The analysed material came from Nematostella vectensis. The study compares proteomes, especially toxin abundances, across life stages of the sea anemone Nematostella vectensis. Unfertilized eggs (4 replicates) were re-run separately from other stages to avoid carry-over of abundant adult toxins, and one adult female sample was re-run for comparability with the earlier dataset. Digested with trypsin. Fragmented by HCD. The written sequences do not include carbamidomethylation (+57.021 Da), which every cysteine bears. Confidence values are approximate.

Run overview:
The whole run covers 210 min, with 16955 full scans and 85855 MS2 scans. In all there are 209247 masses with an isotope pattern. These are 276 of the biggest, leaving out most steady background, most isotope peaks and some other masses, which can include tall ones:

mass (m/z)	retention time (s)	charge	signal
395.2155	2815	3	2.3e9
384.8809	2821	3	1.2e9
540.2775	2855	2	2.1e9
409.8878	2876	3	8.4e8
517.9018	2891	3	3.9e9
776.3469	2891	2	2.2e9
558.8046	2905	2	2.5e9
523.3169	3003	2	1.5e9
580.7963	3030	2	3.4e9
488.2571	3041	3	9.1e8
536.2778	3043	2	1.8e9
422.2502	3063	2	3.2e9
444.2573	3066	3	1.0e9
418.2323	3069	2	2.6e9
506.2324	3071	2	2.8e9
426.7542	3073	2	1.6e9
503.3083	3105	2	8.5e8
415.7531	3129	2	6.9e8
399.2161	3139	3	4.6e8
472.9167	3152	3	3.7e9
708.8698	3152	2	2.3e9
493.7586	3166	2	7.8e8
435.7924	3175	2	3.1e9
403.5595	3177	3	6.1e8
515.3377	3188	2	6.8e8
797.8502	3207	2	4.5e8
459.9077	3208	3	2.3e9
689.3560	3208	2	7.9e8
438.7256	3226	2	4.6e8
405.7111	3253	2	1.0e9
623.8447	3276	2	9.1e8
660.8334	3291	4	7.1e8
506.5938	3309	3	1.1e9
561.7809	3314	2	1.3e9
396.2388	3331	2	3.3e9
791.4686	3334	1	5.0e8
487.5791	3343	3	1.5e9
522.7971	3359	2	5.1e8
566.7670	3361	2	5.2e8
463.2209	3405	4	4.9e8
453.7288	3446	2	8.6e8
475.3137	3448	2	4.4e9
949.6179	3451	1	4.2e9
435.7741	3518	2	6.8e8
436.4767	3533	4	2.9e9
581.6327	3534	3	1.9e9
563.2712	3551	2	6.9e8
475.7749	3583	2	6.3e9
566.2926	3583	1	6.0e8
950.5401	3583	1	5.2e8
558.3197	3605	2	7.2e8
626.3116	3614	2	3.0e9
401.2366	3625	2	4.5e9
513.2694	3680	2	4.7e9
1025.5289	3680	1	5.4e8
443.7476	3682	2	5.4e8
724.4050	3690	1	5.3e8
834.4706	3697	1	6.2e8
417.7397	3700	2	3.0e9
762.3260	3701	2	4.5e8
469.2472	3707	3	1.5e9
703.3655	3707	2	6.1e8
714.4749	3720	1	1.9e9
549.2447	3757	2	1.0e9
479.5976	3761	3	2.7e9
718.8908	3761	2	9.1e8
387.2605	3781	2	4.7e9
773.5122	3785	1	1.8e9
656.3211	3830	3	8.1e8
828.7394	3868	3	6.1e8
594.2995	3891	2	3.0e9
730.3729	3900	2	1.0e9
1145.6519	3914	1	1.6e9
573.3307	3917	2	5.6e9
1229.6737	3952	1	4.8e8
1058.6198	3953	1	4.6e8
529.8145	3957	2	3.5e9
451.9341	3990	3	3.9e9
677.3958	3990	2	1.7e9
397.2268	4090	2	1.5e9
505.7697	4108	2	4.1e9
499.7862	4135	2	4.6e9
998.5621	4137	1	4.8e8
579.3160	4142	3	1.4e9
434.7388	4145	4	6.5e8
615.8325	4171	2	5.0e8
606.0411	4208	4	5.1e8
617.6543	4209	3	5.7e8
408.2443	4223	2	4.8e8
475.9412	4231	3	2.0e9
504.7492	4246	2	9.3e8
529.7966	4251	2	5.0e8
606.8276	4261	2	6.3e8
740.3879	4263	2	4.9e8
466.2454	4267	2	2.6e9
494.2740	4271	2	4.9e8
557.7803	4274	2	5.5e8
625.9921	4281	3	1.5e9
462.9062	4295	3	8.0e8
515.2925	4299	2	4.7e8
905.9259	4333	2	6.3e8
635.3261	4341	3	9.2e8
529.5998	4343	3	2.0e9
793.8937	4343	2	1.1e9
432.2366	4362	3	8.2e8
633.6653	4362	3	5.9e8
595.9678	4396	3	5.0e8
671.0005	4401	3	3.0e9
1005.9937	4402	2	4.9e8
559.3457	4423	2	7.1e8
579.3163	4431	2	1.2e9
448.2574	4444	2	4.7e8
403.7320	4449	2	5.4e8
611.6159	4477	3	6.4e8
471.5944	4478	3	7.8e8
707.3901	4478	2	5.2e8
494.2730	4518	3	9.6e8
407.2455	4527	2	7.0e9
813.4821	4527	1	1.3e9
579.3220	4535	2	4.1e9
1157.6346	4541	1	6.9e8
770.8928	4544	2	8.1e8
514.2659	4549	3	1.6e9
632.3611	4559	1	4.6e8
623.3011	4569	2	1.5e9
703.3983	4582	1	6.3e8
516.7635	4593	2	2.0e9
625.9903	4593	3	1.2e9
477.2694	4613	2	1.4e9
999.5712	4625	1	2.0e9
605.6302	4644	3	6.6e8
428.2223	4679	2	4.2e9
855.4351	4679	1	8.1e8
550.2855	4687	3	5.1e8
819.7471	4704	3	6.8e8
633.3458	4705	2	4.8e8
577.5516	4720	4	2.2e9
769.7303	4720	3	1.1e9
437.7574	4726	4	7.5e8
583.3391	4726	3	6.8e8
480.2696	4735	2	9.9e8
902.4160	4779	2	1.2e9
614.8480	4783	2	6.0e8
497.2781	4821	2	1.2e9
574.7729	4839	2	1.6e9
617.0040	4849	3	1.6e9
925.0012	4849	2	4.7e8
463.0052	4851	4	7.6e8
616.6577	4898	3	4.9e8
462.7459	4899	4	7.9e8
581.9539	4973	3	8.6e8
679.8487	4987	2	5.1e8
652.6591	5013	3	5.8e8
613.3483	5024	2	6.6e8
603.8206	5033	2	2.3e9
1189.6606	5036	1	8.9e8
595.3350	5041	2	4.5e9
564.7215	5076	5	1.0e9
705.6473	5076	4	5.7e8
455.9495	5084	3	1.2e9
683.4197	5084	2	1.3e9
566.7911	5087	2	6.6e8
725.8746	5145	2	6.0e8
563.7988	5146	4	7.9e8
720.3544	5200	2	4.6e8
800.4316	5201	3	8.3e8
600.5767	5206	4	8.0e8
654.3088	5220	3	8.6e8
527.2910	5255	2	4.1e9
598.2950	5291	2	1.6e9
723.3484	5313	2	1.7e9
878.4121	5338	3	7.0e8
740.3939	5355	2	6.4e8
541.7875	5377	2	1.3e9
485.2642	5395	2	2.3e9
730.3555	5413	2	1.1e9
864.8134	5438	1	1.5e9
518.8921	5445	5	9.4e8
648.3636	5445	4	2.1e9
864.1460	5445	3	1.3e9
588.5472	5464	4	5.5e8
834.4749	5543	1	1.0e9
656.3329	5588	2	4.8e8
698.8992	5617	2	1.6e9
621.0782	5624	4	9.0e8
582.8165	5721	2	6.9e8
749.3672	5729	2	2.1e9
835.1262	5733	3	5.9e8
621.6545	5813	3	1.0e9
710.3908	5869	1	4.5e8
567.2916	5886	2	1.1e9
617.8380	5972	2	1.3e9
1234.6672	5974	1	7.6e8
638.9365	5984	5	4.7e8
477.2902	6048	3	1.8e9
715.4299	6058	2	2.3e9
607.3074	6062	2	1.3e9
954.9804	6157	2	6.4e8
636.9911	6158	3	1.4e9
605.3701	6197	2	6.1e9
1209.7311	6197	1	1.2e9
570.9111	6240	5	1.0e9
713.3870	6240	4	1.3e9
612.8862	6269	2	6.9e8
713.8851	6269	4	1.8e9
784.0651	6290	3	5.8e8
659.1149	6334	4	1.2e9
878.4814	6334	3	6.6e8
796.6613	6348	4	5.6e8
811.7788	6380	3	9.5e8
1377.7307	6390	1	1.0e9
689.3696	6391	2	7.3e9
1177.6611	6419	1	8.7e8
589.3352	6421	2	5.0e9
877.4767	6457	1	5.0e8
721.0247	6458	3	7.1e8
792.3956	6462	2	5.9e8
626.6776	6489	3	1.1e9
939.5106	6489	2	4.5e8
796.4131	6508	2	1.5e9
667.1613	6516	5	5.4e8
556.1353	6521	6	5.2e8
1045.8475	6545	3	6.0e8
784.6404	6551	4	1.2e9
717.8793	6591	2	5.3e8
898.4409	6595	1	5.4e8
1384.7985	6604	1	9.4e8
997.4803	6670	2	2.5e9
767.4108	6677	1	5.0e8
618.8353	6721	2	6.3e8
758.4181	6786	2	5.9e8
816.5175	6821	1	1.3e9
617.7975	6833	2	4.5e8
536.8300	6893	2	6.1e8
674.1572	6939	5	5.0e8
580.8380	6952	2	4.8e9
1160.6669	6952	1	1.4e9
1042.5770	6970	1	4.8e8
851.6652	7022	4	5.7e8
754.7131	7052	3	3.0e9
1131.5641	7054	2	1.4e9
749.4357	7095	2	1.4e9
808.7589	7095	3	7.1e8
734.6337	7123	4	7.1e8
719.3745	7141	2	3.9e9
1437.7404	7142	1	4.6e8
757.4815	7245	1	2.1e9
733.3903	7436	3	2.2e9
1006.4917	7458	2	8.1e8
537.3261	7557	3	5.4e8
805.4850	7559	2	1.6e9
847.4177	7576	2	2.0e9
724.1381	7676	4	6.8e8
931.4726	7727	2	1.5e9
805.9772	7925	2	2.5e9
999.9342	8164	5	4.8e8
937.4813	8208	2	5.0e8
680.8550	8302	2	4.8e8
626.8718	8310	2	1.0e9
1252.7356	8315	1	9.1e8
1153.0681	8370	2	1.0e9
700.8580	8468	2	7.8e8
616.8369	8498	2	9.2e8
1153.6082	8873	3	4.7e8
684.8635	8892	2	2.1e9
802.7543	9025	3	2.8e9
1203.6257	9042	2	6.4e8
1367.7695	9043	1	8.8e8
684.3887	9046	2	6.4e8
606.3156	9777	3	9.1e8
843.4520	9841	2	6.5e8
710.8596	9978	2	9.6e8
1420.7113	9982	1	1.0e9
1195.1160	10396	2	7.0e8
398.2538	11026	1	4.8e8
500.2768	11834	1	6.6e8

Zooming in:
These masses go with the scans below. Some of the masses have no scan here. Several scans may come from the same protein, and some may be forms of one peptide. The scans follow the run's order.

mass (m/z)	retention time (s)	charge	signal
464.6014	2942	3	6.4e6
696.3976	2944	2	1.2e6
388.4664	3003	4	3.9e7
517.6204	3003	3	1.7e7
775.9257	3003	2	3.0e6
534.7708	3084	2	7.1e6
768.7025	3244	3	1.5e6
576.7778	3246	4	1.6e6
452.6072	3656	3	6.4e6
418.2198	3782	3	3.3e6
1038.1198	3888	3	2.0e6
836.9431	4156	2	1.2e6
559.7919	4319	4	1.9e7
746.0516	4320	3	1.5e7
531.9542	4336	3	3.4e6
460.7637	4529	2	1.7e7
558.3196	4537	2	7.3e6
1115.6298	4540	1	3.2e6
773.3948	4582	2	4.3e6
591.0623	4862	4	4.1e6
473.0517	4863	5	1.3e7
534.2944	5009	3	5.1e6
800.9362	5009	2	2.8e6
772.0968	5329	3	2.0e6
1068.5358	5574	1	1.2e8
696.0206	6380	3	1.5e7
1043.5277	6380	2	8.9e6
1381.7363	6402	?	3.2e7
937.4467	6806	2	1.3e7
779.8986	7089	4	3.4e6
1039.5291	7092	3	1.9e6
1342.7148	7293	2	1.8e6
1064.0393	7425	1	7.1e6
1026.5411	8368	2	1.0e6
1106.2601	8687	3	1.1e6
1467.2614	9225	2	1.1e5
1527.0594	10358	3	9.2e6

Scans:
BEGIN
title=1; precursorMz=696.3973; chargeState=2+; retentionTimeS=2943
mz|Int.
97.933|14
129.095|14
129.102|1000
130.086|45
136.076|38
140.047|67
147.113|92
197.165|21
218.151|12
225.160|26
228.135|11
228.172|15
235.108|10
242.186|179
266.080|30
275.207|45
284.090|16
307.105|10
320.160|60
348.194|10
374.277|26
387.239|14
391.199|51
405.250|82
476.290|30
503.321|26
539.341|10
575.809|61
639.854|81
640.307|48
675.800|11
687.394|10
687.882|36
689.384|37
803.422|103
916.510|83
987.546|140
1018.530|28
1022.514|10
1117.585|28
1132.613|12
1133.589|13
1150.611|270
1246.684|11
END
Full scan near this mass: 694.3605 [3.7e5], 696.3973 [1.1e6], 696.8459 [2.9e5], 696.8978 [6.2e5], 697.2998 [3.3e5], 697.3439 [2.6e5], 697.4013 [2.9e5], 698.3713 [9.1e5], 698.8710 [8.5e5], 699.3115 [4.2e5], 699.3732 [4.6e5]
Peak identities: 147.113 is y1 +K | 275.207 is y2 +K | 374.277 is y3 +V | 503.321 is y4 +E | 689.384 is y6 +GE | 803.422 is y7 +N | 916.510 is y8 +L | 987.546 is y9 +A | 1150.611 is y10 +Y | 575.809 is y10^2 | 639.854 is y11^2 +K | 242.186 is b2 +LK | 405.250 is b3 +Y | 476.290 is b4 +A | 1018.530 is b9 | 1117.585 is b10 +V | 129.102 is y1-18 | 130.086 is y1-17 | 1133.589 is y10-17 | 225.160 is b2-17 | 387.239 is b3-18 | 687.394 is precursor-18^2 | 687.882 is precursor-17^2 | 228.135 is internal-LN | 228.172 is internal-VK | 235.108 is internal-YA | 348.194 is internal-YAL | 136.076 is immonium Y
Putative peptide: LKYALNGEEVKK (99%)
Source protein: 40S ribosomal protein S4 (NEMVEDRAFT_v1g173646, A7SRV8)

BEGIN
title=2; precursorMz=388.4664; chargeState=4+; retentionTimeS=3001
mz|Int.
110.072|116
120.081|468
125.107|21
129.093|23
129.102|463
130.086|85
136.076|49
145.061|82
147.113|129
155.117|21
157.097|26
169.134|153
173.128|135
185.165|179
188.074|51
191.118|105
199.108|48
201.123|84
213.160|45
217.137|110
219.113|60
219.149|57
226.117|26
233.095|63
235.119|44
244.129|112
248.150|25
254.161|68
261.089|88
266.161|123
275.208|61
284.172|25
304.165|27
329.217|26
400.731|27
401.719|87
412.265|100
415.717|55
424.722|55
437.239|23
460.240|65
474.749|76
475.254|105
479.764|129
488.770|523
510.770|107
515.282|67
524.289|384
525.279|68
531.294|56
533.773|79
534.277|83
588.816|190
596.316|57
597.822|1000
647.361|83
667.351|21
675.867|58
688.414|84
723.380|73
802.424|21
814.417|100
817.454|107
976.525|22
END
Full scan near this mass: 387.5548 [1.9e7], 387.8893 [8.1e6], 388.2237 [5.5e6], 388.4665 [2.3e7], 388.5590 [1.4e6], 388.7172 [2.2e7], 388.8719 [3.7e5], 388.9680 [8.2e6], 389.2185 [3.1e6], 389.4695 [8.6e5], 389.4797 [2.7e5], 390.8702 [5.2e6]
Peak identities: 147.113 is y1 +K | 284.172 is y2 +H | 191.118 is y3^2 +P | 723.380 is y7 | 976.525 is y9 +PR | 488.770 is y9^2 | 524.289 is y10^2 +A | 597.822 is y11^2 +F | 647.361 is y12^2 +V | 675.867 is y13^2 +G | 201.123 is b2 +LS | 129.102 is y1-18 | 130.086 is y1-17 | 266.161 is y2-18 | 479.764 is y9-18^2 | 515.282 is y10-18^2 | 588.816 is y11-18^2 | 667.351 is y13-17^2 | 173.128 is a2 | 145.061 is internal-SG | 157.097 is internal-GV | 219.113 is internal-FA | 226.117 is internal-SGV-18 | 235.119 is internal-PH | 244.129 is internal-SGV | 254.161 is internal-PR | 304.165 is internal-GVF | 596.316 is internal-PRPSTG | 110.072 is immonium H | 120.081 is immonium F
Putative peptide: LSGVFAPRPSTGPHK (99%)
Source protein: 40S ribosomal protein S4 (NEMVEDRAFT_v1g173646, A7SRV8)

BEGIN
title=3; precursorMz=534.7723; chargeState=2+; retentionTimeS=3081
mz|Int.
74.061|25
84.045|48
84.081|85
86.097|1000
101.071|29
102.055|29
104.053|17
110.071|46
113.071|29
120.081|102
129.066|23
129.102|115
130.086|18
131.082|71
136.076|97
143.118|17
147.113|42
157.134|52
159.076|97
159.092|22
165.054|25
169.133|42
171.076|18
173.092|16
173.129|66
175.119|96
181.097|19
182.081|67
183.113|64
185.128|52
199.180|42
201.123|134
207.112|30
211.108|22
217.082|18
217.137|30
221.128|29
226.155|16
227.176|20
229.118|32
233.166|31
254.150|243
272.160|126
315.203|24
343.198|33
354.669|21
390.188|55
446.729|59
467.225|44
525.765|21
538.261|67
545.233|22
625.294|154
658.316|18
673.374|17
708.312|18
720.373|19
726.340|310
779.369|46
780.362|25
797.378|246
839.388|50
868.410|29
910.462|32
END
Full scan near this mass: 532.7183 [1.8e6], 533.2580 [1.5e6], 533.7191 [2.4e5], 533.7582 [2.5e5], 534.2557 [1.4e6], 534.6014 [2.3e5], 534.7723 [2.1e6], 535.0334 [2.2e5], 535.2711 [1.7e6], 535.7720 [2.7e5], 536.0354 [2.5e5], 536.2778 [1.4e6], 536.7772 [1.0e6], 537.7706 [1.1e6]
Peak identities: 175.119 is y1 +R | 467.225 is y3 +YE | 538.261 is y4 +A | 625.294 is y5 +S | 726.340 is y6 +T | 797.378 is y7 +A | 910.462 is y8 +L | 159.076 is b2 +AS | 272.160 is b3 +L | 343.198 is b4 +A | 354.669 is y6-18^2 | 779.369 is y7-18 | 390.188 is y7-18^2 | 446.729 is y8-18^2 | 254.150 is b3-18 | 131.082 is a2 | 315.203 is a4 | 525.765 is precursor-18^2 | 157.134 is internal-LA-28 | 173.092 is internal-AT | 173.129 is internal-SL-28 | 183.113 is internal-SL-18 | 185.128 is internal-LA | 201.123 is internal-SL | 74.061 is immonium T | 84.045 is immonium E-18 | 86.097 is immonium L/I | 102.055 is immonium E | 136.076 is immonium Y
Putative peptide: ASLATSAYER (99%)
Source protein: BRO1 domain-containing protein (NEMVEDRAFT_v1g181204, A7RRP2)

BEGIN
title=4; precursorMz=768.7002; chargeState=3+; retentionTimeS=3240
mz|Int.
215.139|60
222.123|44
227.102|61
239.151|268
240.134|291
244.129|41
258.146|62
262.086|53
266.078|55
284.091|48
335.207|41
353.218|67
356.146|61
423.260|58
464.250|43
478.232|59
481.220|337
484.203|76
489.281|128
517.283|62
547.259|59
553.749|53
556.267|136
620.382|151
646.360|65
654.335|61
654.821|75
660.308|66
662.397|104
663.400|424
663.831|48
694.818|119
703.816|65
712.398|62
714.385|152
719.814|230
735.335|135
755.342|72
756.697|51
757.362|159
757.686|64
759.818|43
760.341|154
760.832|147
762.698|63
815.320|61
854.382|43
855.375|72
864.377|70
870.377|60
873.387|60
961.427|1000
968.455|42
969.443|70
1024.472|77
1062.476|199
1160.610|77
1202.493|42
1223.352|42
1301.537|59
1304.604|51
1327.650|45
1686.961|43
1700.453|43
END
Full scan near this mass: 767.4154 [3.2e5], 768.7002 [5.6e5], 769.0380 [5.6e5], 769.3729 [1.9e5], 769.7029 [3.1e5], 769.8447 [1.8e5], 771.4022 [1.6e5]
Peak identities: 478.232 is y4 | 735.335 is y6 +EQ | 864.377 is y7 +E | 961.427 is y8 +P | 481.220 is y8^2 | 1062.476 is y9 +T | 1304.604 is y11 +EL | 1024.472 is y17^2 | 258.146 is y2-18 | 239.151 is b2-18 | 240.134 is b2-17 | 353.218 is b3-17 | 854.382 is b7-18 | 855.375 is b7-17 | 556.267 is b9-18^2 | 663.831 is b11-17^2 | 762.698 is precursor-18^3 | 215.139 is internal-LT | 227.102 is internal-PE | 244.129 is internal-DK | 356.146 is internal-PEE | 484.203 is internal-PEEQ
Putative peptide: QKLEEEDKELTPEEQMAEK (90%)
Source protein: Eukaryotic translation initiation factor 3 subunit J (v1g240395, A7RSH7)

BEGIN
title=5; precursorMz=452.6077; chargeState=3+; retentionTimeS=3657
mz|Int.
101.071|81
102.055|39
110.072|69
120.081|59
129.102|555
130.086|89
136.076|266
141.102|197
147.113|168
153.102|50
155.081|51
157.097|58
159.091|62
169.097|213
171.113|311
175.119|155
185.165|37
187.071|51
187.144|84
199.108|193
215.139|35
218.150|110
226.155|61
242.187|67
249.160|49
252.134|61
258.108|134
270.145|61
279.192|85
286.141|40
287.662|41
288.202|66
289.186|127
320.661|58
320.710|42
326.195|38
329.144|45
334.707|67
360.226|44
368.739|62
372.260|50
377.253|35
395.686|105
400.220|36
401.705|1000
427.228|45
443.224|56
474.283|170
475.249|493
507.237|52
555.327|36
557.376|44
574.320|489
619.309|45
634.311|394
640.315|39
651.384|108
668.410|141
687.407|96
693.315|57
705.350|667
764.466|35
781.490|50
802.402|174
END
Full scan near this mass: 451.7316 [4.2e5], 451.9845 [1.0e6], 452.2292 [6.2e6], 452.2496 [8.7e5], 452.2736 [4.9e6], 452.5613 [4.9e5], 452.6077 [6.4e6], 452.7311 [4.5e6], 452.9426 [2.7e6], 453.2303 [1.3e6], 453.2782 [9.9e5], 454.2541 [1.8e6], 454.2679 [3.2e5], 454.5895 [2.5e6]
Peak identities: 147.113 is y1 +K | 218.150 is y2 +A | 289.186 is y3 +A | 475.249 is y5 +GE | 574.320 is y6 +V | 287.662 is y6^2 | 687.407 is y7 +L | 242.187 is b2 +LK | 668.410 is b6 | 334.707 is b6^2 | 781.490 is b7 +L | 129.102 is y1-18 | 130.086 is y1-17 | 400.220 is y4-18 | 651.384 is b6-17 | 326.195 is b6-17^2 | 764.466 is b7-17 | 258.108 is internal-GEA | 286.141 is internal-VGE | 329.144 is internal-GEAA | 427.228 is internal-LANQ | 101.071 is immonium Q | 102.055 is immonium E
Putative peptide: LKLANQLVGEAAK via the M+1 peak (99%)
Source protein: BRO1 domain-containing protein (NEMVEDRAFT_v1g181204, A7RRP2)

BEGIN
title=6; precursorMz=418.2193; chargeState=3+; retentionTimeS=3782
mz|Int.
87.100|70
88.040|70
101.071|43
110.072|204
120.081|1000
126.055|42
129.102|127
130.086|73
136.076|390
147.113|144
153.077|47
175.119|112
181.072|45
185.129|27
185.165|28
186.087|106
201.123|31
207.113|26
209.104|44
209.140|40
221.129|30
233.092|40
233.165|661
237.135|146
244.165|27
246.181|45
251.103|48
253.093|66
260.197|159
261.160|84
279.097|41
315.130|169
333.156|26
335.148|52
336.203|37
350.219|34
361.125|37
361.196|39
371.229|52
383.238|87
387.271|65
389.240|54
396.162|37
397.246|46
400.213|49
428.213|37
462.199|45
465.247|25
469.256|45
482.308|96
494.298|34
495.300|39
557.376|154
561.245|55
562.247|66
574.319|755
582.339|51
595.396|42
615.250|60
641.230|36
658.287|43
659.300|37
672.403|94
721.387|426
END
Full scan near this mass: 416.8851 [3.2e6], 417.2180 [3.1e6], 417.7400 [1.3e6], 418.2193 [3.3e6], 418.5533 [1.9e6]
Peak identities: 147.113 is y1 +K | 246.181 is y2 +V | 383.238 is y3 +H | 482.308 is y4 +V | 595.396 is y5 +I | 181.072 is b1 +[Carbamyl]-H | 396.162 is b4 +AGS | 129.102 is y1-18 | 130.086 is y1-17 | 153.077 is a1 | 336.203 is internal-VHV | 350.219 is internal-IVH | 465.247 is internal-DIVH | 88.040 is immonium D | 110.072 is immonium H | 120.081 is immonium F
Putative peptide: [Carbamyl]-HAGSFDIVHVK (50%)
Source protein: 40S ribosomal protein S4 (NEMVEDRAFT_v1g173646, A7SRV8), if the peptide is right

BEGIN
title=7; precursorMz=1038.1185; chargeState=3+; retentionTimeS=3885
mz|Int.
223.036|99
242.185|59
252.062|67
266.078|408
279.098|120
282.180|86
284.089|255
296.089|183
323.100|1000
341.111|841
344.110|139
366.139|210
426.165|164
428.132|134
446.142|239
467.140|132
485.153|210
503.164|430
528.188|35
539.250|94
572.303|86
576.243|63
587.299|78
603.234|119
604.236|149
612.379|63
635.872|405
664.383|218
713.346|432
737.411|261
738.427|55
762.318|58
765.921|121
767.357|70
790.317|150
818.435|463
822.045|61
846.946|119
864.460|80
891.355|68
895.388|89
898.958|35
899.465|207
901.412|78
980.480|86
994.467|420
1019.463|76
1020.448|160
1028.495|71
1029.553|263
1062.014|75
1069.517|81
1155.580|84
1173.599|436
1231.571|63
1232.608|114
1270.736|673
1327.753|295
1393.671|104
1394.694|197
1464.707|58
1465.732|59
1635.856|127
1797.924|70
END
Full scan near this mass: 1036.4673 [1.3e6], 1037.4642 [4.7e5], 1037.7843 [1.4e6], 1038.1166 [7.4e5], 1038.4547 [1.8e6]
Peak identities: no assignments
Putative peptide: no peptide assigned

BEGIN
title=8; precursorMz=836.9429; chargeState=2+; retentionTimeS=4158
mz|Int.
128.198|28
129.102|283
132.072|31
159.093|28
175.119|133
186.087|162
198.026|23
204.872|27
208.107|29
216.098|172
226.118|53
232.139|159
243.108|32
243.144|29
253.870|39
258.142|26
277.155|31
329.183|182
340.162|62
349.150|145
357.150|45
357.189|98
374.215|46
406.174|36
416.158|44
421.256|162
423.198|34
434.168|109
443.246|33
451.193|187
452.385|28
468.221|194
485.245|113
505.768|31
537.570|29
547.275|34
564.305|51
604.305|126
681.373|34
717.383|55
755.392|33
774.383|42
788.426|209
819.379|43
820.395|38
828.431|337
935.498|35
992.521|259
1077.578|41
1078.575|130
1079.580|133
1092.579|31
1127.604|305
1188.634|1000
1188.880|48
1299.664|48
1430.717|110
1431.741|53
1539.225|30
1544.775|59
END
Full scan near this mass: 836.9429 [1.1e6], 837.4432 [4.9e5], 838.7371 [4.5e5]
Peak identities: 175.119 is y1 +R | 232.139 is y2 +G | 547.275 is y5 +SVE | 604.305 is y6 +G | 717.383 is y7 +L | 788.426 is y8 +A | 935.498 is y9 +F | 992.521 is y10 +G | 1188.634 is y12 +PV | 1430.717 is y14 +NQ | 1544.775 is y15 +N | 243.144 is b2 +KN | 357.189 is b3 +N | 485.245 is b4 +Q | 681.373 is b6 +PV | 1299.664 is y13-17 | 226.118 is b2-17 | 340.162 is b3-17 | 468.221 is b4-17 | 828.431 is precursor-17^2 | 243.108 is internal-NQ | 258.142 is internal-LGS | 329.183 is internal-ALGS | 357.150 is internal-NNQ
Putative peptide: KNNQPVGFALGSVEGR (99%)
Source protein: mRNA export factor (NEMVEDRAFT_v1g199227, A7RMB7)

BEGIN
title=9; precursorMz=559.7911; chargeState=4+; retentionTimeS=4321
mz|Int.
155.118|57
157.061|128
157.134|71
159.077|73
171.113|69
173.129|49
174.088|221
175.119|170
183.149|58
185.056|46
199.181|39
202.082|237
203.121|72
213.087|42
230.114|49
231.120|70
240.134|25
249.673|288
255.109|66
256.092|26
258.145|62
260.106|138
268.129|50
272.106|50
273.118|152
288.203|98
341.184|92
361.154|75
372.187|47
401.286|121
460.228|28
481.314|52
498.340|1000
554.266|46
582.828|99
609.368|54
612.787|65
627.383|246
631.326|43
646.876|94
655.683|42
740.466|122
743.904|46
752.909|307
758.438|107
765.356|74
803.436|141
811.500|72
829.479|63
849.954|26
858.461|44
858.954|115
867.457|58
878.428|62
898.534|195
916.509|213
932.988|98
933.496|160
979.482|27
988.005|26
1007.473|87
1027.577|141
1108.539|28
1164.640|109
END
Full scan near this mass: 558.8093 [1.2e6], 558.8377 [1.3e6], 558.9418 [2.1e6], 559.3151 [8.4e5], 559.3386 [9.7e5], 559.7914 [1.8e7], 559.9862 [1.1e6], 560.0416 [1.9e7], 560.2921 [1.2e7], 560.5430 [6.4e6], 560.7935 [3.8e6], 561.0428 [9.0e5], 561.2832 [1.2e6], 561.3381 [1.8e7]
Peak identities: 175.119 is y1 +R | 288.203 is y2 +L | 401.286 is y3 +L | 498.340 is y4 +P | 249.673 is y4^2 | 627.383 is y5 +E | 740.466 is y6 +L | 811.500 is y7 +A | 898.534 is y8 +S | 1027.577 is y9 +E | 1164.640 is y10 +H | 582.828 is y10^2 | 646.876 is y11^2 +K | 752.909 is y13^2 +PD | 803.436 is y14^2 +T | 867.457 is y15^2 +Q | 932.988 is y16^2 +M | 202.082 is b2 +NS | 273.118 is b3 +A | 372.187 is b4 +V | 481.314 is y4-17 | 609.368 is y5-18 | 743.904 is y13-18^2 | 858.461 is y15-18^2 | 858.954 is y15-17^2 | 185.056 is b2-17 | 255.109 is b3-18 | 256.092 is b3-17 | 174.088 is a2 | 159.077 is internal-SA | 171.113 is internal-AV | 213.087 is internal-PD | 230.114 is internal-QT | 240.134 is internal-SAV-18 | 258.145 is internal-SAV | 260.106 is internal-MQ | 341.184 is internal-PDK | 361.154 is internal-MQT | 933.496 is y16^2 13C
Putative peptide: NSAVMQTPDKHESALEPLLR (99%)
Source protein: BRO1 domain-containing protein (NEMVEDRAFT_v1g181204, A7RRP2)

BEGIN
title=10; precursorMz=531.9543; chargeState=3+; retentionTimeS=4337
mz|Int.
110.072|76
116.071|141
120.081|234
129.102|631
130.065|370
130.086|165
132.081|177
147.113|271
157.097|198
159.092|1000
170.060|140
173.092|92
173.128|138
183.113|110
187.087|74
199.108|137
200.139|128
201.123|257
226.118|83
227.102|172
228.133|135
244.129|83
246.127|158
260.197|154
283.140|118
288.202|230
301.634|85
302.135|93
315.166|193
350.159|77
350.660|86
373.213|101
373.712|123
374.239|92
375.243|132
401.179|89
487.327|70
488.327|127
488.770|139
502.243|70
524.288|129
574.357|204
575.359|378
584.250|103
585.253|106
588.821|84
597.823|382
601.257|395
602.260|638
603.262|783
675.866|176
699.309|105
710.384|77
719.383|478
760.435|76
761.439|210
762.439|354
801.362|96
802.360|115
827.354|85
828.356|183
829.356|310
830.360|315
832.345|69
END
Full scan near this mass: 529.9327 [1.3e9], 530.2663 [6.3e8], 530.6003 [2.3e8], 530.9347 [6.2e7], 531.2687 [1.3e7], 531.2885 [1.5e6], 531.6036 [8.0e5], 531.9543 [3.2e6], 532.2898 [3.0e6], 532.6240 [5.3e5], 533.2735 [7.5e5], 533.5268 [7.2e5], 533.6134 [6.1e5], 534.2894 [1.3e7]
Peak identities: 147.113 is y1 +K | 488.770 is y9^2 | 524.288 is y10^2 +A | 597.823 is y11^2 +F | 675.866 is y13^2 +GV | 719.383 is y14^2 +S | 157.097 is b1 +[Carbamyl]-L | 244.129 is b2 +S | 130.086 is y1-17 | 588.821 is y11-18^2 | 710.384 is y14-18^2 | 226.118 is b2-18 | 283.140 is b3-18 | 129.102 is a1 | 110.072 is immonium H | 120.081 is immonium F
Putative peptide: [Carbamyl]-LSGVFAPRPSTGPHK (35%)
Source protein: 40S ribosomal protein S4 (NEMVEDRAFT_v1g173646, A7SRV8), if the peptide is right

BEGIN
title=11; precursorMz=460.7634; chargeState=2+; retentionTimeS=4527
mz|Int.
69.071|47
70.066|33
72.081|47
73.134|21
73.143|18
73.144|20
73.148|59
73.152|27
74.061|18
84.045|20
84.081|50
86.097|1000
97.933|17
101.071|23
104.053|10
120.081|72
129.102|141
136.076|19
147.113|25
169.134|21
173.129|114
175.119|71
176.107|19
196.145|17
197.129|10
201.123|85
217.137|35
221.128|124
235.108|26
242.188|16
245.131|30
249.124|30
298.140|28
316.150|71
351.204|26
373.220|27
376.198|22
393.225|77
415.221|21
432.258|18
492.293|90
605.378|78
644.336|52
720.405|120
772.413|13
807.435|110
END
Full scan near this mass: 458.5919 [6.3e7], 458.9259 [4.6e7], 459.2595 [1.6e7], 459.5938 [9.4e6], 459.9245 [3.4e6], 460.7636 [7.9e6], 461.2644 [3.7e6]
Peak identities: 175.119 is y1 +R | 393.225 is y3 +FA | 492.293 is y4 +V | 605.378 is y5 +L | 720.405 is y6 +D | 807.435 is y7 +S | 201.123 is b2 +IS | 316.150 is b3 +D | 376.198 is y3-17 | 298.140 is b3-18 | 173.129 is a2 | 415.221 is internal-SDLV | 72.081 is immonium V | 86.097 is immonium L/I | 120.081 is immonium F
Putative peptide: ISDLVFAR (99%)
Source protein: BRO1 domain-containing protein (NEMVEDRAFT_v1g181204, A7RRP2)

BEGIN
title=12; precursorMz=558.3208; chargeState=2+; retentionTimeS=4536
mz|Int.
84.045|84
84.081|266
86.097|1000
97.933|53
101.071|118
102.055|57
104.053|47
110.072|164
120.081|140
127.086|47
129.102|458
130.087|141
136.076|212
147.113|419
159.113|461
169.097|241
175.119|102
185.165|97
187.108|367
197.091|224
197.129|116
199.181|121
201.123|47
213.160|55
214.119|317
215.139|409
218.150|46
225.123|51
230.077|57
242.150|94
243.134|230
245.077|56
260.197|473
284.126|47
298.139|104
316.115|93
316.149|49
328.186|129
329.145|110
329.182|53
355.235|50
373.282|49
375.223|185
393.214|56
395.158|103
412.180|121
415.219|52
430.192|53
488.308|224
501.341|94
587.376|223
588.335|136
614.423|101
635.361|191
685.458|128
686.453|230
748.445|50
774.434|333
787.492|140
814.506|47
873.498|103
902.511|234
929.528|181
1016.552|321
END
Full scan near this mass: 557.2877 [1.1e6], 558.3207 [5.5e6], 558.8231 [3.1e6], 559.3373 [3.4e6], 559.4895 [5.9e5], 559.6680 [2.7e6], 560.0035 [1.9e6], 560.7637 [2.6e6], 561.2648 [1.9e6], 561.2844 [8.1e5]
Peak identities: 147.113 is y1 +K | 260.197 is y2 +I | 375.223 is y3 +D | 488.308 is y4 +I | 587.376 is y5 +V | 686.453 is y6 +V | 787.492 is y7 +T | 902.511 is y8 +D | 1016.552 is y9 +N | 214.119 is b2 +VN | 329.145 is b3 +D | 430.192 is b4 +T | 129.102 is y1-18 | 130.087 is y1-17 | 197.091 is b2-17 | 412.180 is b4-18 | 185.165 is internal-VI-28 | 201.123 is internal-TV | 213.160 is internal-VI | 230.077 is internal-ND | 298.139 is internal-DTV-18 | 316.149 is internal-DTV | 328.186 is internal-VID | 415.219 is internal-DTVV | 84.081 is immonium K-17 | 86.097 is immonium L/I
Putative peptide: VNDTVVIDIK (99%)
Source protein: 40S ribosomal protein S4 (NEMVEDRAFT_v1g173646, A7SRV8)

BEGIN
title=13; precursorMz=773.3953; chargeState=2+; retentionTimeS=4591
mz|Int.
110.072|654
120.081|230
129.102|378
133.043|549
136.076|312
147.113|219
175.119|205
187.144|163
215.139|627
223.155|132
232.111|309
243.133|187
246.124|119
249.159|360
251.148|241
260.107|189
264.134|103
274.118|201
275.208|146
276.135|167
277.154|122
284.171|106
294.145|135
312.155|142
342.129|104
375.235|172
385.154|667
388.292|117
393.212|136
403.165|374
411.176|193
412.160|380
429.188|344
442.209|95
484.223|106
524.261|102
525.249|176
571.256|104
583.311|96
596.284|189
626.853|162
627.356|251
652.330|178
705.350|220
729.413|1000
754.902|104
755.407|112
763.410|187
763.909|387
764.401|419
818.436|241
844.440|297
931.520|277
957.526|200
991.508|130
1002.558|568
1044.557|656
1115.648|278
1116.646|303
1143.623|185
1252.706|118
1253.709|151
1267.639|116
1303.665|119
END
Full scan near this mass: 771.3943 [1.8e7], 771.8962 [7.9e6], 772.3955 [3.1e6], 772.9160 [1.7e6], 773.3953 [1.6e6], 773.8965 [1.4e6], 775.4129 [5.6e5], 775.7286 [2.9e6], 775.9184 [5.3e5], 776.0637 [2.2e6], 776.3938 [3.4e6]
Peak identities: 147.113 is y1 +K | 275.208 is y2 +K | 388.292 is y3 +I | 729.413 is y6 +PED | 844.440 is y7 +D | 957.526 is y8 +L | 1044.557 is y9 +S | 1143.623 is y10 +V | 1303.665 is y11 +C | 652.330 is y11^2 | 243.133 is b2 +EI | 403.165 is b3 +C | 129.102 is y1-18 | 385.154 is b3-18 | 484.223 is b4-18 | 571.256 is b5-18 | 215.139 is a2 | 342.129 is internal-DPE | 583.311 is internal-PEDIK | 133.043 is immonium C(cam)
Putative peptide: EICVSLDPEDIKK (99%)
Source protein: Eukaryotic translation initiation factor 3 subunit J (v1g240395, A7RSH7)

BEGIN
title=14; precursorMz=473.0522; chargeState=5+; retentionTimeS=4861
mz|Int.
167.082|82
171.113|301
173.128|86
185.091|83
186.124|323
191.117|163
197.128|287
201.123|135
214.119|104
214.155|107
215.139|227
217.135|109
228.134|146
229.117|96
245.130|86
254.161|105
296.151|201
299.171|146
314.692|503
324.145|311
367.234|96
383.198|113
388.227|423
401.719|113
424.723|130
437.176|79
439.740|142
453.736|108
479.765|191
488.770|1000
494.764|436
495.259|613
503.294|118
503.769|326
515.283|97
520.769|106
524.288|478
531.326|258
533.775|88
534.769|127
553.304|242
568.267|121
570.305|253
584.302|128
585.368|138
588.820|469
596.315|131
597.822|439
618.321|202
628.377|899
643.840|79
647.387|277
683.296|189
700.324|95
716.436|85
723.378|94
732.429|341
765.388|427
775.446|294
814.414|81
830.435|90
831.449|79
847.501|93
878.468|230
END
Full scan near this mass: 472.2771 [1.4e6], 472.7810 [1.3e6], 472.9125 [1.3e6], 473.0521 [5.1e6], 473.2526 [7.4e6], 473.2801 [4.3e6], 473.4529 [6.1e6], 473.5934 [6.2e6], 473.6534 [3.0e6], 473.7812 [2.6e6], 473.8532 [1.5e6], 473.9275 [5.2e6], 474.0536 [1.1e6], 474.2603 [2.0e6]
Against scan 2, this peptide measures about 810.39 Da heavier. Recurring here: that scan's y3^2, y7, y9^2, y10^2 and y11^2.
Peak identities: 191.117 is y3^2 +PHK | 723.378 is y7 | 488.770 is y9^2 +PR | 524.288 is y10^2 +A | 597.822 is y11^2 +F | 324.145 is b2 +HW | 568.267 is b4 +ML | 683.296 is b5 +D | 534.769 is b9^2 | 584.302 is b10^2 +V | 479.765 is y9-18^2 | 515.283 is y10-18^2 | 588.820 is y11-18^2 | 437.176 is b3-18 | 453.736 is b7-18^2 | 296.151 is a2 | 596.315 is internal-PRPSTG
Putative peptide: HWMLDKLSGVFAPRPSTGPHK (90%)
Source protein: 40S ribosomal protein S4 (NEMVEDRAFT_v1g173646, A7SRV8)

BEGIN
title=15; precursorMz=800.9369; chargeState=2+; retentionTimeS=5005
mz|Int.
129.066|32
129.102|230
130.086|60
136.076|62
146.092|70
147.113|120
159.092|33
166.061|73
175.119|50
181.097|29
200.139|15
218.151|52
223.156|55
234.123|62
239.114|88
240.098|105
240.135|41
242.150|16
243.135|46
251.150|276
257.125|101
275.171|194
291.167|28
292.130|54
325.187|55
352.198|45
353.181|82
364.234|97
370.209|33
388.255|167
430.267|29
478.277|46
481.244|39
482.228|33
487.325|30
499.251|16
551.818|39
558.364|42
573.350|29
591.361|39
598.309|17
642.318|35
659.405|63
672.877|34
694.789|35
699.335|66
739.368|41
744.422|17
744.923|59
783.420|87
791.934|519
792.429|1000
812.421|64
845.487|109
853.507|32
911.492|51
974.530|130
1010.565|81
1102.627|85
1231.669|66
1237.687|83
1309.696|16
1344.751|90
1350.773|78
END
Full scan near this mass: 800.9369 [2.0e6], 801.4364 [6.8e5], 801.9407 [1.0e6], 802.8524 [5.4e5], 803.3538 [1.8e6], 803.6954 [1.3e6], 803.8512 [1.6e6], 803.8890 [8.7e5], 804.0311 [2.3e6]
Peak identities: 147.113 is y1 +K | 218.151 is y2 +A | 275.171 is y3 +G | 388.255 is y4 +L | 487.325 is y5 +V | 558.364 is y6 +A | 659.405 is y7 +T | 845.487 is y8 +W | 974.530 is y9 +E | 1102.627 is y10 +K | 551.818 is y10^2 | 1231.669 is y11 +E | 1344.751 is y12 +L | 672.877 is y12^2 | 257.125 is b2 +QQ | 370.209 is b3 +L | 499.251 is b4 +E | 129.102 is y1-18 | 130.086 is y1-17 | 200.139 is y2-18 | 239.114 is b2-18 | 240.098 is b2-17 | 352.198 is b3-18 | 353.181 is b3-17 | 481.244 is b4-18 | 482.228 is b4-17 | 739.368 is b6-17 | 598.309 is b10-18^2 | 791.934 is precursor-18^2 | 792.429 is precursor-17^2 | 129.066 is internal-GA | 242.150 is internal-QL | 243.135 is internal-LE | 159.092 is immonium W
Putative peptide: QQLEKEWTAVLGAK (99%)
Source protein: BRO1 domain-containing protein (NEMVEDRAFT_v1g181204, A7RRP2)

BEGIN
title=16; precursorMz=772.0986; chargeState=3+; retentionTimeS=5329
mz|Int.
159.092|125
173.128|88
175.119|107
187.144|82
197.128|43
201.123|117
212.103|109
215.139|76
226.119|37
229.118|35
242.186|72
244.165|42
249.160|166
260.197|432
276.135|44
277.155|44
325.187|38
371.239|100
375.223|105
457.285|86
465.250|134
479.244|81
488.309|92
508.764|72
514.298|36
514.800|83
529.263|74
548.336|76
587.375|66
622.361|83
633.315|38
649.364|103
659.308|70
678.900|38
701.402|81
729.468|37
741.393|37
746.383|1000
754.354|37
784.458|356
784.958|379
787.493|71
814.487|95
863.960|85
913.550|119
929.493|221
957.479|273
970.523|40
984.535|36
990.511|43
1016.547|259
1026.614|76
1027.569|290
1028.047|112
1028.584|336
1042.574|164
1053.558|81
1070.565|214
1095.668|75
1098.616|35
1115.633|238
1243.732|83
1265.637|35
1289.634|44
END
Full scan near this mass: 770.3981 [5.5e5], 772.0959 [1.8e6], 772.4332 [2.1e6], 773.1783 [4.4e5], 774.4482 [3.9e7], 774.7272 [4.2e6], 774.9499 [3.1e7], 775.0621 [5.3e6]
Peak identities: 260.197 is y2 +IK | 375.223 is y3 +D | 488.309 is y4 +I | 587.375 is y5 +V | 787.493 is y7 +TV | 1115.633 is y10 +VND | 1243.732 is y11 +K | 622.361 is y11^2 | 678.900 is y12^2 +I | 784.458 is y14^2 +PN | 215.139 is b2 +TI | 371.239 is b3 +R | 746.383 is b6 +YPD | 957.479 is b8 +PN | 479.244 is b8^2 | 1070.565 is b9 +I | 649.364 is b11^2 +KV | 863.960 is b15^2 | 242.186 is y2-18 | 1098.616 is y10-17 | 197.128 is b2-18 | 187.144 is a2 | 1042.574 is a9 | 173.128 is internal-TV-28 | 201.123 is internal-TV | 212.103 is internal-PN | 229.118 is internal-ID | 325.187 is internal-PNI | 784.958 is y14^2 13C
Putative peptide: TIRYPDPNIKVNDTVVIDIK via the M+1 peak (99%)
Source protein: 40S ribosomal protein S4 (NEMVEDRAFT_v1g173646, A7SRV8)

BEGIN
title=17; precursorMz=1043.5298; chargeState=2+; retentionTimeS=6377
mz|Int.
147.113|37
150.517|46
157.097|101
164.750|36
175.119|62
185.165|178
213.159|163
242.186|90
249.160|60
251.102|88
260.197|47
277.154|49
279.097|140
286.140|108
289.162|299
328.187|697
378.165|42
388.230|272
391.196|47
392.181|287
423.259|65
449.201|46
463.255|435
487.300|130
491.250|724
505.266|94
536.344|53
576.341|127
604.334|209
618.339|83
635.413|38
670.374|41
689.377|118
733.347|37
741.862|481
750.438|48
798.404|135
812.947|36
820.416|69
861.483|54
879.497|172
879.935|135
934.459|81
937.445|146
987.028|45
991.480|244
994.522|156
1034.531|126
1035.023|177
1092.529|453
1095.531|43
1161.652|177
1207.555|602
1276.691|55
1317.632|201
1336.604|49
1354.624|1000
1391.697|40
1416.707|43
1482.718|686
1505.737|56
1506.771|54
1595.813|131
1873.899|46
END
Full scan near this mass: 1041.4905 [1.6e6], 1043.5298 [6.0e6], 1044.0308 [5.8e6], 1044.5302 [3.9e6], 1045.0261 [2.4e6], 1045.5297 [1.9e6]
Peak identities: 175.119 is y1 +R | 289.162 is y3 +GG | 388.230 is y4 +V | 487.300 is y5 +V | 618.339 is y6 +M | 689.377 is y7 +A | 820.416 is y8 +M | 934.459 is y9 +N | 991.480 is y10 +G | 1092.529 is y11 +T | 1207.555 is y12 +D | 1354.624 is y13 +F | 1482.718 is y14 +K | 741.862 is y14^2 | 1595.813 is y15 +I | 798.404 is y15^2 | 879.935 is y16^2 +Y | 1873.899 is y17 +D | 937.445 is y17^2 | 213.159 is b2 +VI | 328.187 is b3 +D | 491.250 is b4 +Y | 604.334 is b5 +I | 879.497 is b7 +KF | 994.522 is b8 +D | 1336.604 is y13-18 | 733.347 is y14-17^2 | 861.483 is b7-18 | 185.165 is a2 | 463.255 is a4 | 576.341 is a5 | 1034.531 is precursor-18^2 | 157.097 is internal-VG | 242.186 is internal-IK | 249.160 is internal-YI-28 | 251.102 is internal-DY-28 | 277.154 is internal-YI | 279.097 is internal-DY | 391.196 is internal-KFD | 392.181 is internal-IDY | 505.266 is internal-IDYI
Putative peptide: VIDYIKFDTGNMAMVVGGR (99%)
Source protein: 40S ribosomal protein S4 (NEMVEDRAFT_v1g173646, A7SRV8)

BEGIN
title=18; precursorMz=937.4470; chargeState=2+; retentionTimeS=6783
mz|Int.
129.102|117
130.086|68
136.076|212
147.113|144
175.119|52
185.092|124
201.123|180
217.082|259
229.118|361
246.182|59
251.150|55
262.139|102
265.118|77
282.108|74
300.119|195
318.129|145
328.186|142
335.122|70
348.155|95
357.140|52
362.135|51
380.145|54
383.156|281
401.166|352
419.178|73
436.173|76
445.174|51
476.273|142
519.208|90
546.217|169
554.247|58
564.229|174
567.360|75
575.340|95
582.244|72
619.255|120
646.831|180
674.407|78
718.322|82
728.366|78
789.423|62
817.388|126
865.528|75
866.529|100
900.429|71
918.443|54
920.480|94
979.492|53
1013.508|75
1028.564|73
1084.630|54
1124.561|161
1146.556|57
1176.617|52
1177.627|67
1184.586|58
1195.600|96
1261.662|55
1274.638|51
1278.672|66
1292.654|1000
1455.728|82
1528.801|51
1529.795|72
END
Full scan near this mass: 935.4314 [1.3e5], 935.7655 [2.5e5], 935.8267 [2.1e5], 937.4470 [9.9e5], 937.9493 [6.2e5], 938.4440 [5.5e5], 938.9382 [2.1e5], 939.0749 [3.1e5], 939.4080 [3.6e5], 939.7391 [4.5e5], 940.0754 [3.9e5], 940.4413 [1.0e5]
Peak identities: 147.113 is y1 +K | 262.139 is y2 +D | 476.273 is y4 +TI | 575.340 is y5 +V | 674.407 is y6 +V | 789.423 is y7 +D | 920.480 is y8 +M | 1124.561 is y10 +GF | 1195.600 is y11 +A | 1292.654 is y12 +P | 646.831 is y12^2 | 1455.728 is y13 +Y | 728.366 is y13^2 | 217.082 is b2 +TD | 318.129 is b3 +T | 419.178 is b4 +T | 582.244 is b5 +Y | 129.102 is y1-18 | 130.086 is y1-17 | 1274.638 is y12-18 | 300.119 is b3-18 | 401.166 is b4-18 | 564.229 is b5-18 | 554.247 is a5 | 201.123 is internal-VT | 229.118 is internal-ID | 265.118 is internal-TY | 619.255 is internal-PAGFMD | 136.076 is immonium Y
Putative peptide: TDTTYPAGFMDVVTIDK (99%)
Source protein: 40S ribosomal protein S4 (NEMVEDRAFT_v1g173646, A7SRV8)

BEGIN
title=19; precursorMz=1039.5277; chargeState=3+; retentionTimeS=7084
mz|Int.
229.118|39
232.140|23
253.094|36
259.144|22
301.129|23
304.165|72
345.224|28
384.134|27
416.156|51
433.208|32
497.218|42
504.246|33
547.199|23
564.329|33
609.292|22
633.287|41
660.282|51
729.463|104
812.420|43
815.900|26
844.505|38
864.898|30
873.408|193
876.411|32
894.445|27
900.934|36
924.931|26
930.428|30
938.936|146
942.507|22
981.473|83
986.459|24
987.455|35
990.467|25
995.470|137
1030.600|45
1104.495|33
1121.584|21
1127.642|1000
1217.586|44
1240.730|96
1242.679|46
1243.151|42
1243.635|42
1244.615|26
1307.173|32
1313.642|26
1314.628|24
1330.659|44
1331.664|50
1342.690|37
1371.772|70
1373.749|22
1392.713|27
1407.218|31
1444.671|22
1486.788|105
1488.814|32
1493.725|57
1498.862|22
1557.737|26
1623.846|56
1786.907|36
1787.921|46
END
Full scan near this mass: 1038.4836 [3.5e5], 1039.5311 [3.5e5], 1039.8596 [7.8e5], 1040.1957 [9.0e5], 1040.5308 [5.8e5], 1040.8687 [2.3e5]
Peak identities: 232.140 is y2 +GR | 345.224 is y3 +I | 729.463 is y7 | 1030.600 is y10 +SVD | 1127.642 is y11 +P | 564.329 is y11^2 | 1240.730 is y12 +I | 1371.772 is y13 +M | 1486.788 is y14 +D | 1623.846 is y15 +H | 812.420 is y15^2 | 1786.907 is y16 +Y | 1307.173 is y23^2 | 1342.690 is y24^2 +A | 1407.218 is y25^2 +E | 304.165 is b3 +GFV | 433.208 is b4 +E | 504.246 is b5 +A | 633.287 is b6 +E | 876.411 is b8 +KD | 990.467 is b9 +N | 1104.495 is b10 +N | 1217.586 is b11 +L | 609.292 is b11^2 | 1330.659 is b12 +I | 1493.725 is b13 +Y | 815.900 is b14^2 +H | 873.408 is b15^2 +D | 938.936 is b16^2 +M | 995.470 is b17^2 +I | 1313.642 is b12-17 | 864.898 is b15-17^2 | 930.428 is b16-17^2 | 986.459 is b17-18^2 | 229.118 is internal-VE | 253.094 is internal-HD | 301.129 is internal-YH | 384.134 is internal-HDM | 416.156 is internal-YHD | 497.218 is internal-HDMI | 547.199 is internal-YHDM | 1331.664 is b12 13C | 1787.921 is y16 13C
Putative peptide: GFVEAEKDNNLIYHDMIPSVDTLAVIGR (99%)
Source protein: BRO1 domain-containing protein (NEMVEDRAFT_v1g181204, A7RRP2)

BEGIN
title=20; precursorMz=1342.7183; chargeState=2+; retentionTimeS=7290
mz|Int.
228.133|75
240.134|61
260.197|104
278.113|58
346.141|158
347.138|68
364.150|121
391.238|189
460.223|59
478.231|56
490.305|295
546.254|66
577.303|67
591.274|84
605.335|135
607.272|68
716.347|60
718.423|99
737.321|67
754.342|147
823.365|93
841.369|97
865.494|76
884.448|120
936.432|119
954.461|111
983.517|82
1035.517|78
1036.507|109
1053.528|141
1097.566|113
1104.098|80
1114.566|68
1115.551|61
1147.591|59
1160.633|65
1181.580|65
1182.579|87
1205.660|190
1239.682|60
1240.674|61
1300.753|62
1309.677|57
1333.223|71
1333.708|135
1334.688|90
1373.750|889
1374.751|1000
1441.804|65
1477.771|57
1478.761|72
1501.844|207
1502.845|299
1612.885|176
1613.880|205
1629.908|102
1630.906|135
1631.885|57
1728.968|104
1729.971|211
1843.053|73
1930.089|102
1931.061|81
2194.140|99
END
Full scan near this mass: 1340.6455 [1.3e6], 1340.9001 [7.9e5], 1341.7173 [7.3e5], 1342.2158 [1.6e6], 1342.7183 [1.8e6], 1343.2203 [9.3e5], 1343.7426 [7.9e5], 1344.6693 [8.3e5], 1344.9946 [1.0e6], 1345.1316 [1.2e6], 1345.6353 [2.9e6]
Peak identities: no assignments
Putative peptide: no peptide assigned

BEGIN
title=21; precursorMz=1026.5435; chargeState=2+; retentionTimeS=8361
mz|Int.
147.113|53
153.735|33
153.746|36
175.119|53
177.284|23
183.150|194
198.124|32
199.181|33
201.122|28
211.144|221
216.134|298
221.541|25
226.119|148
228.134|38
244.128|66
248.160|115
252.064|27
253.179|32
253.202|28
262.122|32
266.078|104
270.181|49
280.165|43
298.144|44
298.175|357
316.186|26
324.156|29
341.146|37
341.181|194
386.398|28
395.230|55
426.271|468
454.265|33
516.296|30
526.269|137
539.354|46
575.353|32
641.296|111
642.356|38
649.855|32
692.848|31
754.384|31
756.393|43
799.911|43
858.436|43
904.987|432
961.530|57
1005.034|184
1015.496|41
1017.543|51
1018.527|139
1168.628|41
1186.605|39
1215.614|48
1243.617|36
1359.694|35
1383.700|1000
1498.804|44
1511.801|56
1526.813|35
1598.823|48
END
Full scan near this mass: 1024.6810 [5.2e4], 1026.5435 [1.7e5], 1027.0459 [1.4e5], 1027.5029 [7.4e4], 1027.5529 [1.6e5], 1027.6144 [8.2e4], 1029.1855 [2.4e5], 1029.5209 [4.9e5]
Peak identities: 147.113 is y1 +K | 248.160 is y2 +T | 395.230 is y3 +F | 526.269 is y4 +M | 641.296 is y5 +D | 754.384 is y6 +I | 1015.496 is y8 +NF | 1215.614 is y10 +SI | 1383.700 is y12 +PA | 1511.801 is y13 +K | 756.393 is y13^2 | 1598.823 is y14 +S | 799.911 is y14^2 | 904.987 is y16^2 +PL | 961.530 is y17^2 +L | 244.128 is b2 +[Carbamyl]-SL | 341.181 is b3 +P | 454.265 is b4 +L | 649.855 is b12^2 | 1526.813 is b14 +ID | 226.119 is b2-18 | 216.134 is a2 | 426.271 is a4 | 1017.543 is precursor-18^2 | 183.150 is internal-LP-28 | 201.122 is internal-LS | 211.144 is internal-LP | 228.134 is internal-IN | 280.165 is internal-PLS-18 | 298.175 is internal-PLS
Putative peptide: [Carbamyl]-SLPLSKPASINFIDMFTK (90%)
Source protein: BRO1 domain-containing protein (NEMVEDRAFT_v1g181204, A7RRP2)

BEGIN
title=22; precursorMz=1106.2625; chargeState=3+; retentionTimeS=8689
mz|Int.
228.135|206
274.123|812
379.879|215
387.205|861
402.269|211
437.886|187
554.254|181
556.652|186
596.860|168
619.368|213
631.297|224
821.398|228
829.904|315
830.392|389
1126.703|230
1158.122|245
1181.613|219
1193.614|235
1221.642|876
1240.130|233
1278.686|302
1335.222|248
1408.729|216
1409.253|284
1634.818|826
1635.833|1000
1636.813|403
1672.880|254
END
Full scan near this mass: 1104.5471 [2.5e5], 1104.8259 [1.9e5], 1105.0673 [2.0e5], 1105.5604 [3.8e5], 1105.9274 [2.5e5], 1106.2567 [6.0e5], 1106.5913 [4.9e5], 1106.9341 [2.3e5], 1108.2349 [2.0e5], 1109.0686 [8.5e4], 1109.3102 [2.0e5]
Peak identities: 402.269 is y4 | 1672.880 is y16 | 1221.642 is y24^2 | 1408.729 is y27^2 +FNI | 274.123 is b2 +LC | 387.205 is b3 +L
Putative peptide: LCLLFNIGALESQIASAQNLQTDDGLKLAAK via the M+1 peak (60%)
Source protein: BRO1 domain-containing protein (NEMVEDRAFT_v1g181204, A7RRP2), if the peptide is right

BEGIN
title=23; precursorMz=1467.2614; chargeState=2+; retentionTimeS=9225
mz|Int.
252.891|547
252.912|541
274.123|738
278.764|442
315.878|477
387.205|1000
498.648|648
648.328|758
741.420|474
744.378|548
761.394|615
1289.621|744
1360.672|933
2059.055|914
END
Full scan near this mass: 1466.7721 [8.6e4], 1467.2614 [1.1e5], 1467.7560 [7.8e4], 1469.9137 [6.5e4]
Peak identities: 648.328 is y6 | 1289.621 is y12 | 1360.672 is y13 +A | 2059.055 is y20 | 274.123 is b2 +LC | 387.205 is b3 +L | 761.394 is b6 +LFN | 744.378 is b6-17
Putative peptide: LCLLFNIGALESQIASAQNLQTDDGLK via the M+1 peak (90%)
Source protein: BRO1 domain-containing protein (NEMVEDRAFT_v1g181204, A7RRP2)

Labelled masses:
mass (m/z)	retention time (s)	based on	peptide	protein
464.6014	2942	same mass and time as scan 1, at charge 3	LKYALNGEEVKK	40S ribosomal protein S4 (A7SRV8)
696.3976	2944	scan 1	LKYALNGEEVKK	40S ribosomal protein S4 (A7SRV8)
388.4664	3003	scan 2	LSGVFAPRPSTGPHK	40S ribosomal protein S4 (A7SRV8)
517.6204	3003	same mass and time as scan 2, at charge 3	LSGVFAPRPSTGPHK	40S ribosomal protein S4 (A7SRV8)
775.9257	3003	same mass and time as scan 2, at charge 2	LSGVFAPRPSTGPHK	40S ribosomal protein S4 (A7SRV8)
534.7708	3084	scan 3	ASLATSAYER	BRO1 domain-containing protein (A7RRP2)
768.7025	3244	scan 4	QKLEEEDKELTPEEQMAEK	v1g240395
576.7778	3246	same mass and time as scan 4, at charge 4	QKLEEEDKELTPEEQMAEK	v1g240395
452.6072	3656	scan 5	LKLANQLVGEAAK via the M+1 peak	BRO1 domain-containing protein (A7RRP2)
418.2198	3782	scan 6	[Carbamyl]-HAGSFDIVHVK (uncertain)	40S ribosomal protein S4 (A7SRV8), if the peptide is right
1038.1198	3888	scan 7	unknown	-
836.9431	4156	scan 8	KNNQPVGFALGSVEGR	mRNA export factor (A7RMB7)
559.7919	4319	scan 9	NSAVMQTPDKHESALEPLLR	BRO1 domain-containing protein (A7RRP2)
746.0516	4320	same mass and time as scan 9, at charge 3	NSAVMQTPDKHESALEPLLR	BRO1 domain-containing protein (A7RRP2)
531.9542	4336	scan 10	[Carbamyl]-LSGVFAPRPSTGPHK (only a guess)	40S ribosomal protein S4 (A7SRV8), if the peptide is right
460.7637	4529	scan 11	ISDLVFAR	BRO1 domain-containing protein (A7RRP2)
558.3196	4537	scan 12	VNDTVVIDIK	40S ribosomal protein S4 (A7SRV8)
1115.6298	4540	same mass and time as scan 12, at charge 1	VNDTVVIDIK	40S ribosomal protein S4 (A7SRV8)
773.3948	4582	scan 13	EICVSLDPEDIKK	v1g240395
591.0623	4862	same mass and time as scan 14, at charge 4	HWMLDKLSGVFAPRPSTGPHK	40S ribosomal protein S4 (A7SRV8)
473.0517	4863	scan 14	HWMLDKLSGVFAPRPSTGPHK	40S ribosomal protein S4 (A7SRV8)
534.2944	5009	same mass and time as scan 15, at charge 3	QQLEKEWTAVLGAK	BRO1 domain-containing protein (A7RRP2)
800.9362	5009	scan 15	QQLEKEWTAVLGAK	BRO1 domain-containing protein (A7RRP2)
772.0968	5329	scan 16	TIRYPDPNIKVNDTVVIDIK via the M+1 peak	40S ribosomal protein S4 (A7SRV8)
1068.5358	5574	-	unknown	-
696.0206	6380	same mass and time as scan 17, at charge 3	VIDYIKFDTGNMAMVVGGR	40S ribosomal protein S4 (A7SRV8)
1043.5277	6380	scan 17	VIDYIKFDTGNMAMVVGGR	40S ribosomal protein S4 (A7SRV8)
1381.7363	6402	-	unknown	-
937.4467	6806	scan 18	TDTTYPAGFMDVVTIDK	40S ribosomal protein S4 (A7SRV8)
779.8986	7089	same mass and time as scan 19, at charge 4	GFVEAEKDNNLIYHDMIPSVDTLAVIGR	BRO1 domain-containing protein (A7RRP2)
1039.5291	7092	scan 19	GFVEAEKDNNLIYHDMIPSVDTLAVIGR	BRO1 domain-containing protein (A7RRP2)
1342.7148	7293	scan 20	unknown	-
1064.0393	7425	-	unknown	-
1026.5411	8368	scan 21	[Carbamyl]-SLPLSKPASINFIDMFTK	BRO1 domain-containing protein (A7RRP2)
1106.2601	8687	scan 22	LCLLFNIGALESQIASAQNLQTDDGLKLAAK via the M+1 peak (uncertain)	BRO1 domain-containing protein (A7RRP2), if the peptide is right
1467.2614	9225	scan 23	LCLLFNIGALESQIASAQNLQTDDGLK via the M+1 peak	BRO1 domain-containing protein (A7RRP2)
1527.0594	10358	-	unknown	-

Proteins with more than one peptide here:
- Scans 1, 2, 12, 14, 16, 17 and 18: 7 peptides of 40S ribosomal protein S4 (NEMVEDRAFT_v1g173646, A7SRV8). These scans cover residues 17-37, 52-63, 78-94, 146-165 and 169-187 of its 263 residues. Scans 6 and 10 may belong here too.
- Scans 3, 5, 9, 11, 15, 19, 21 and 23: 8 peptides of BRO1 domain-containing protein (NEMVEDRAFT_v1g181204, A7RRP2). These scans cover residues 49-68, 108-144, 235-248, 277-289, 307-334, 340-357 and 693-700 of its 851 residues. Scan 22 may belong here too.
- Scans 4 and 13: 2 peptides of Eukaryotic translation initiation factor 3 subunit J (v1g240395, A7RSH7). These scans cover residues 86-104 and 177-189 of its 247 residues.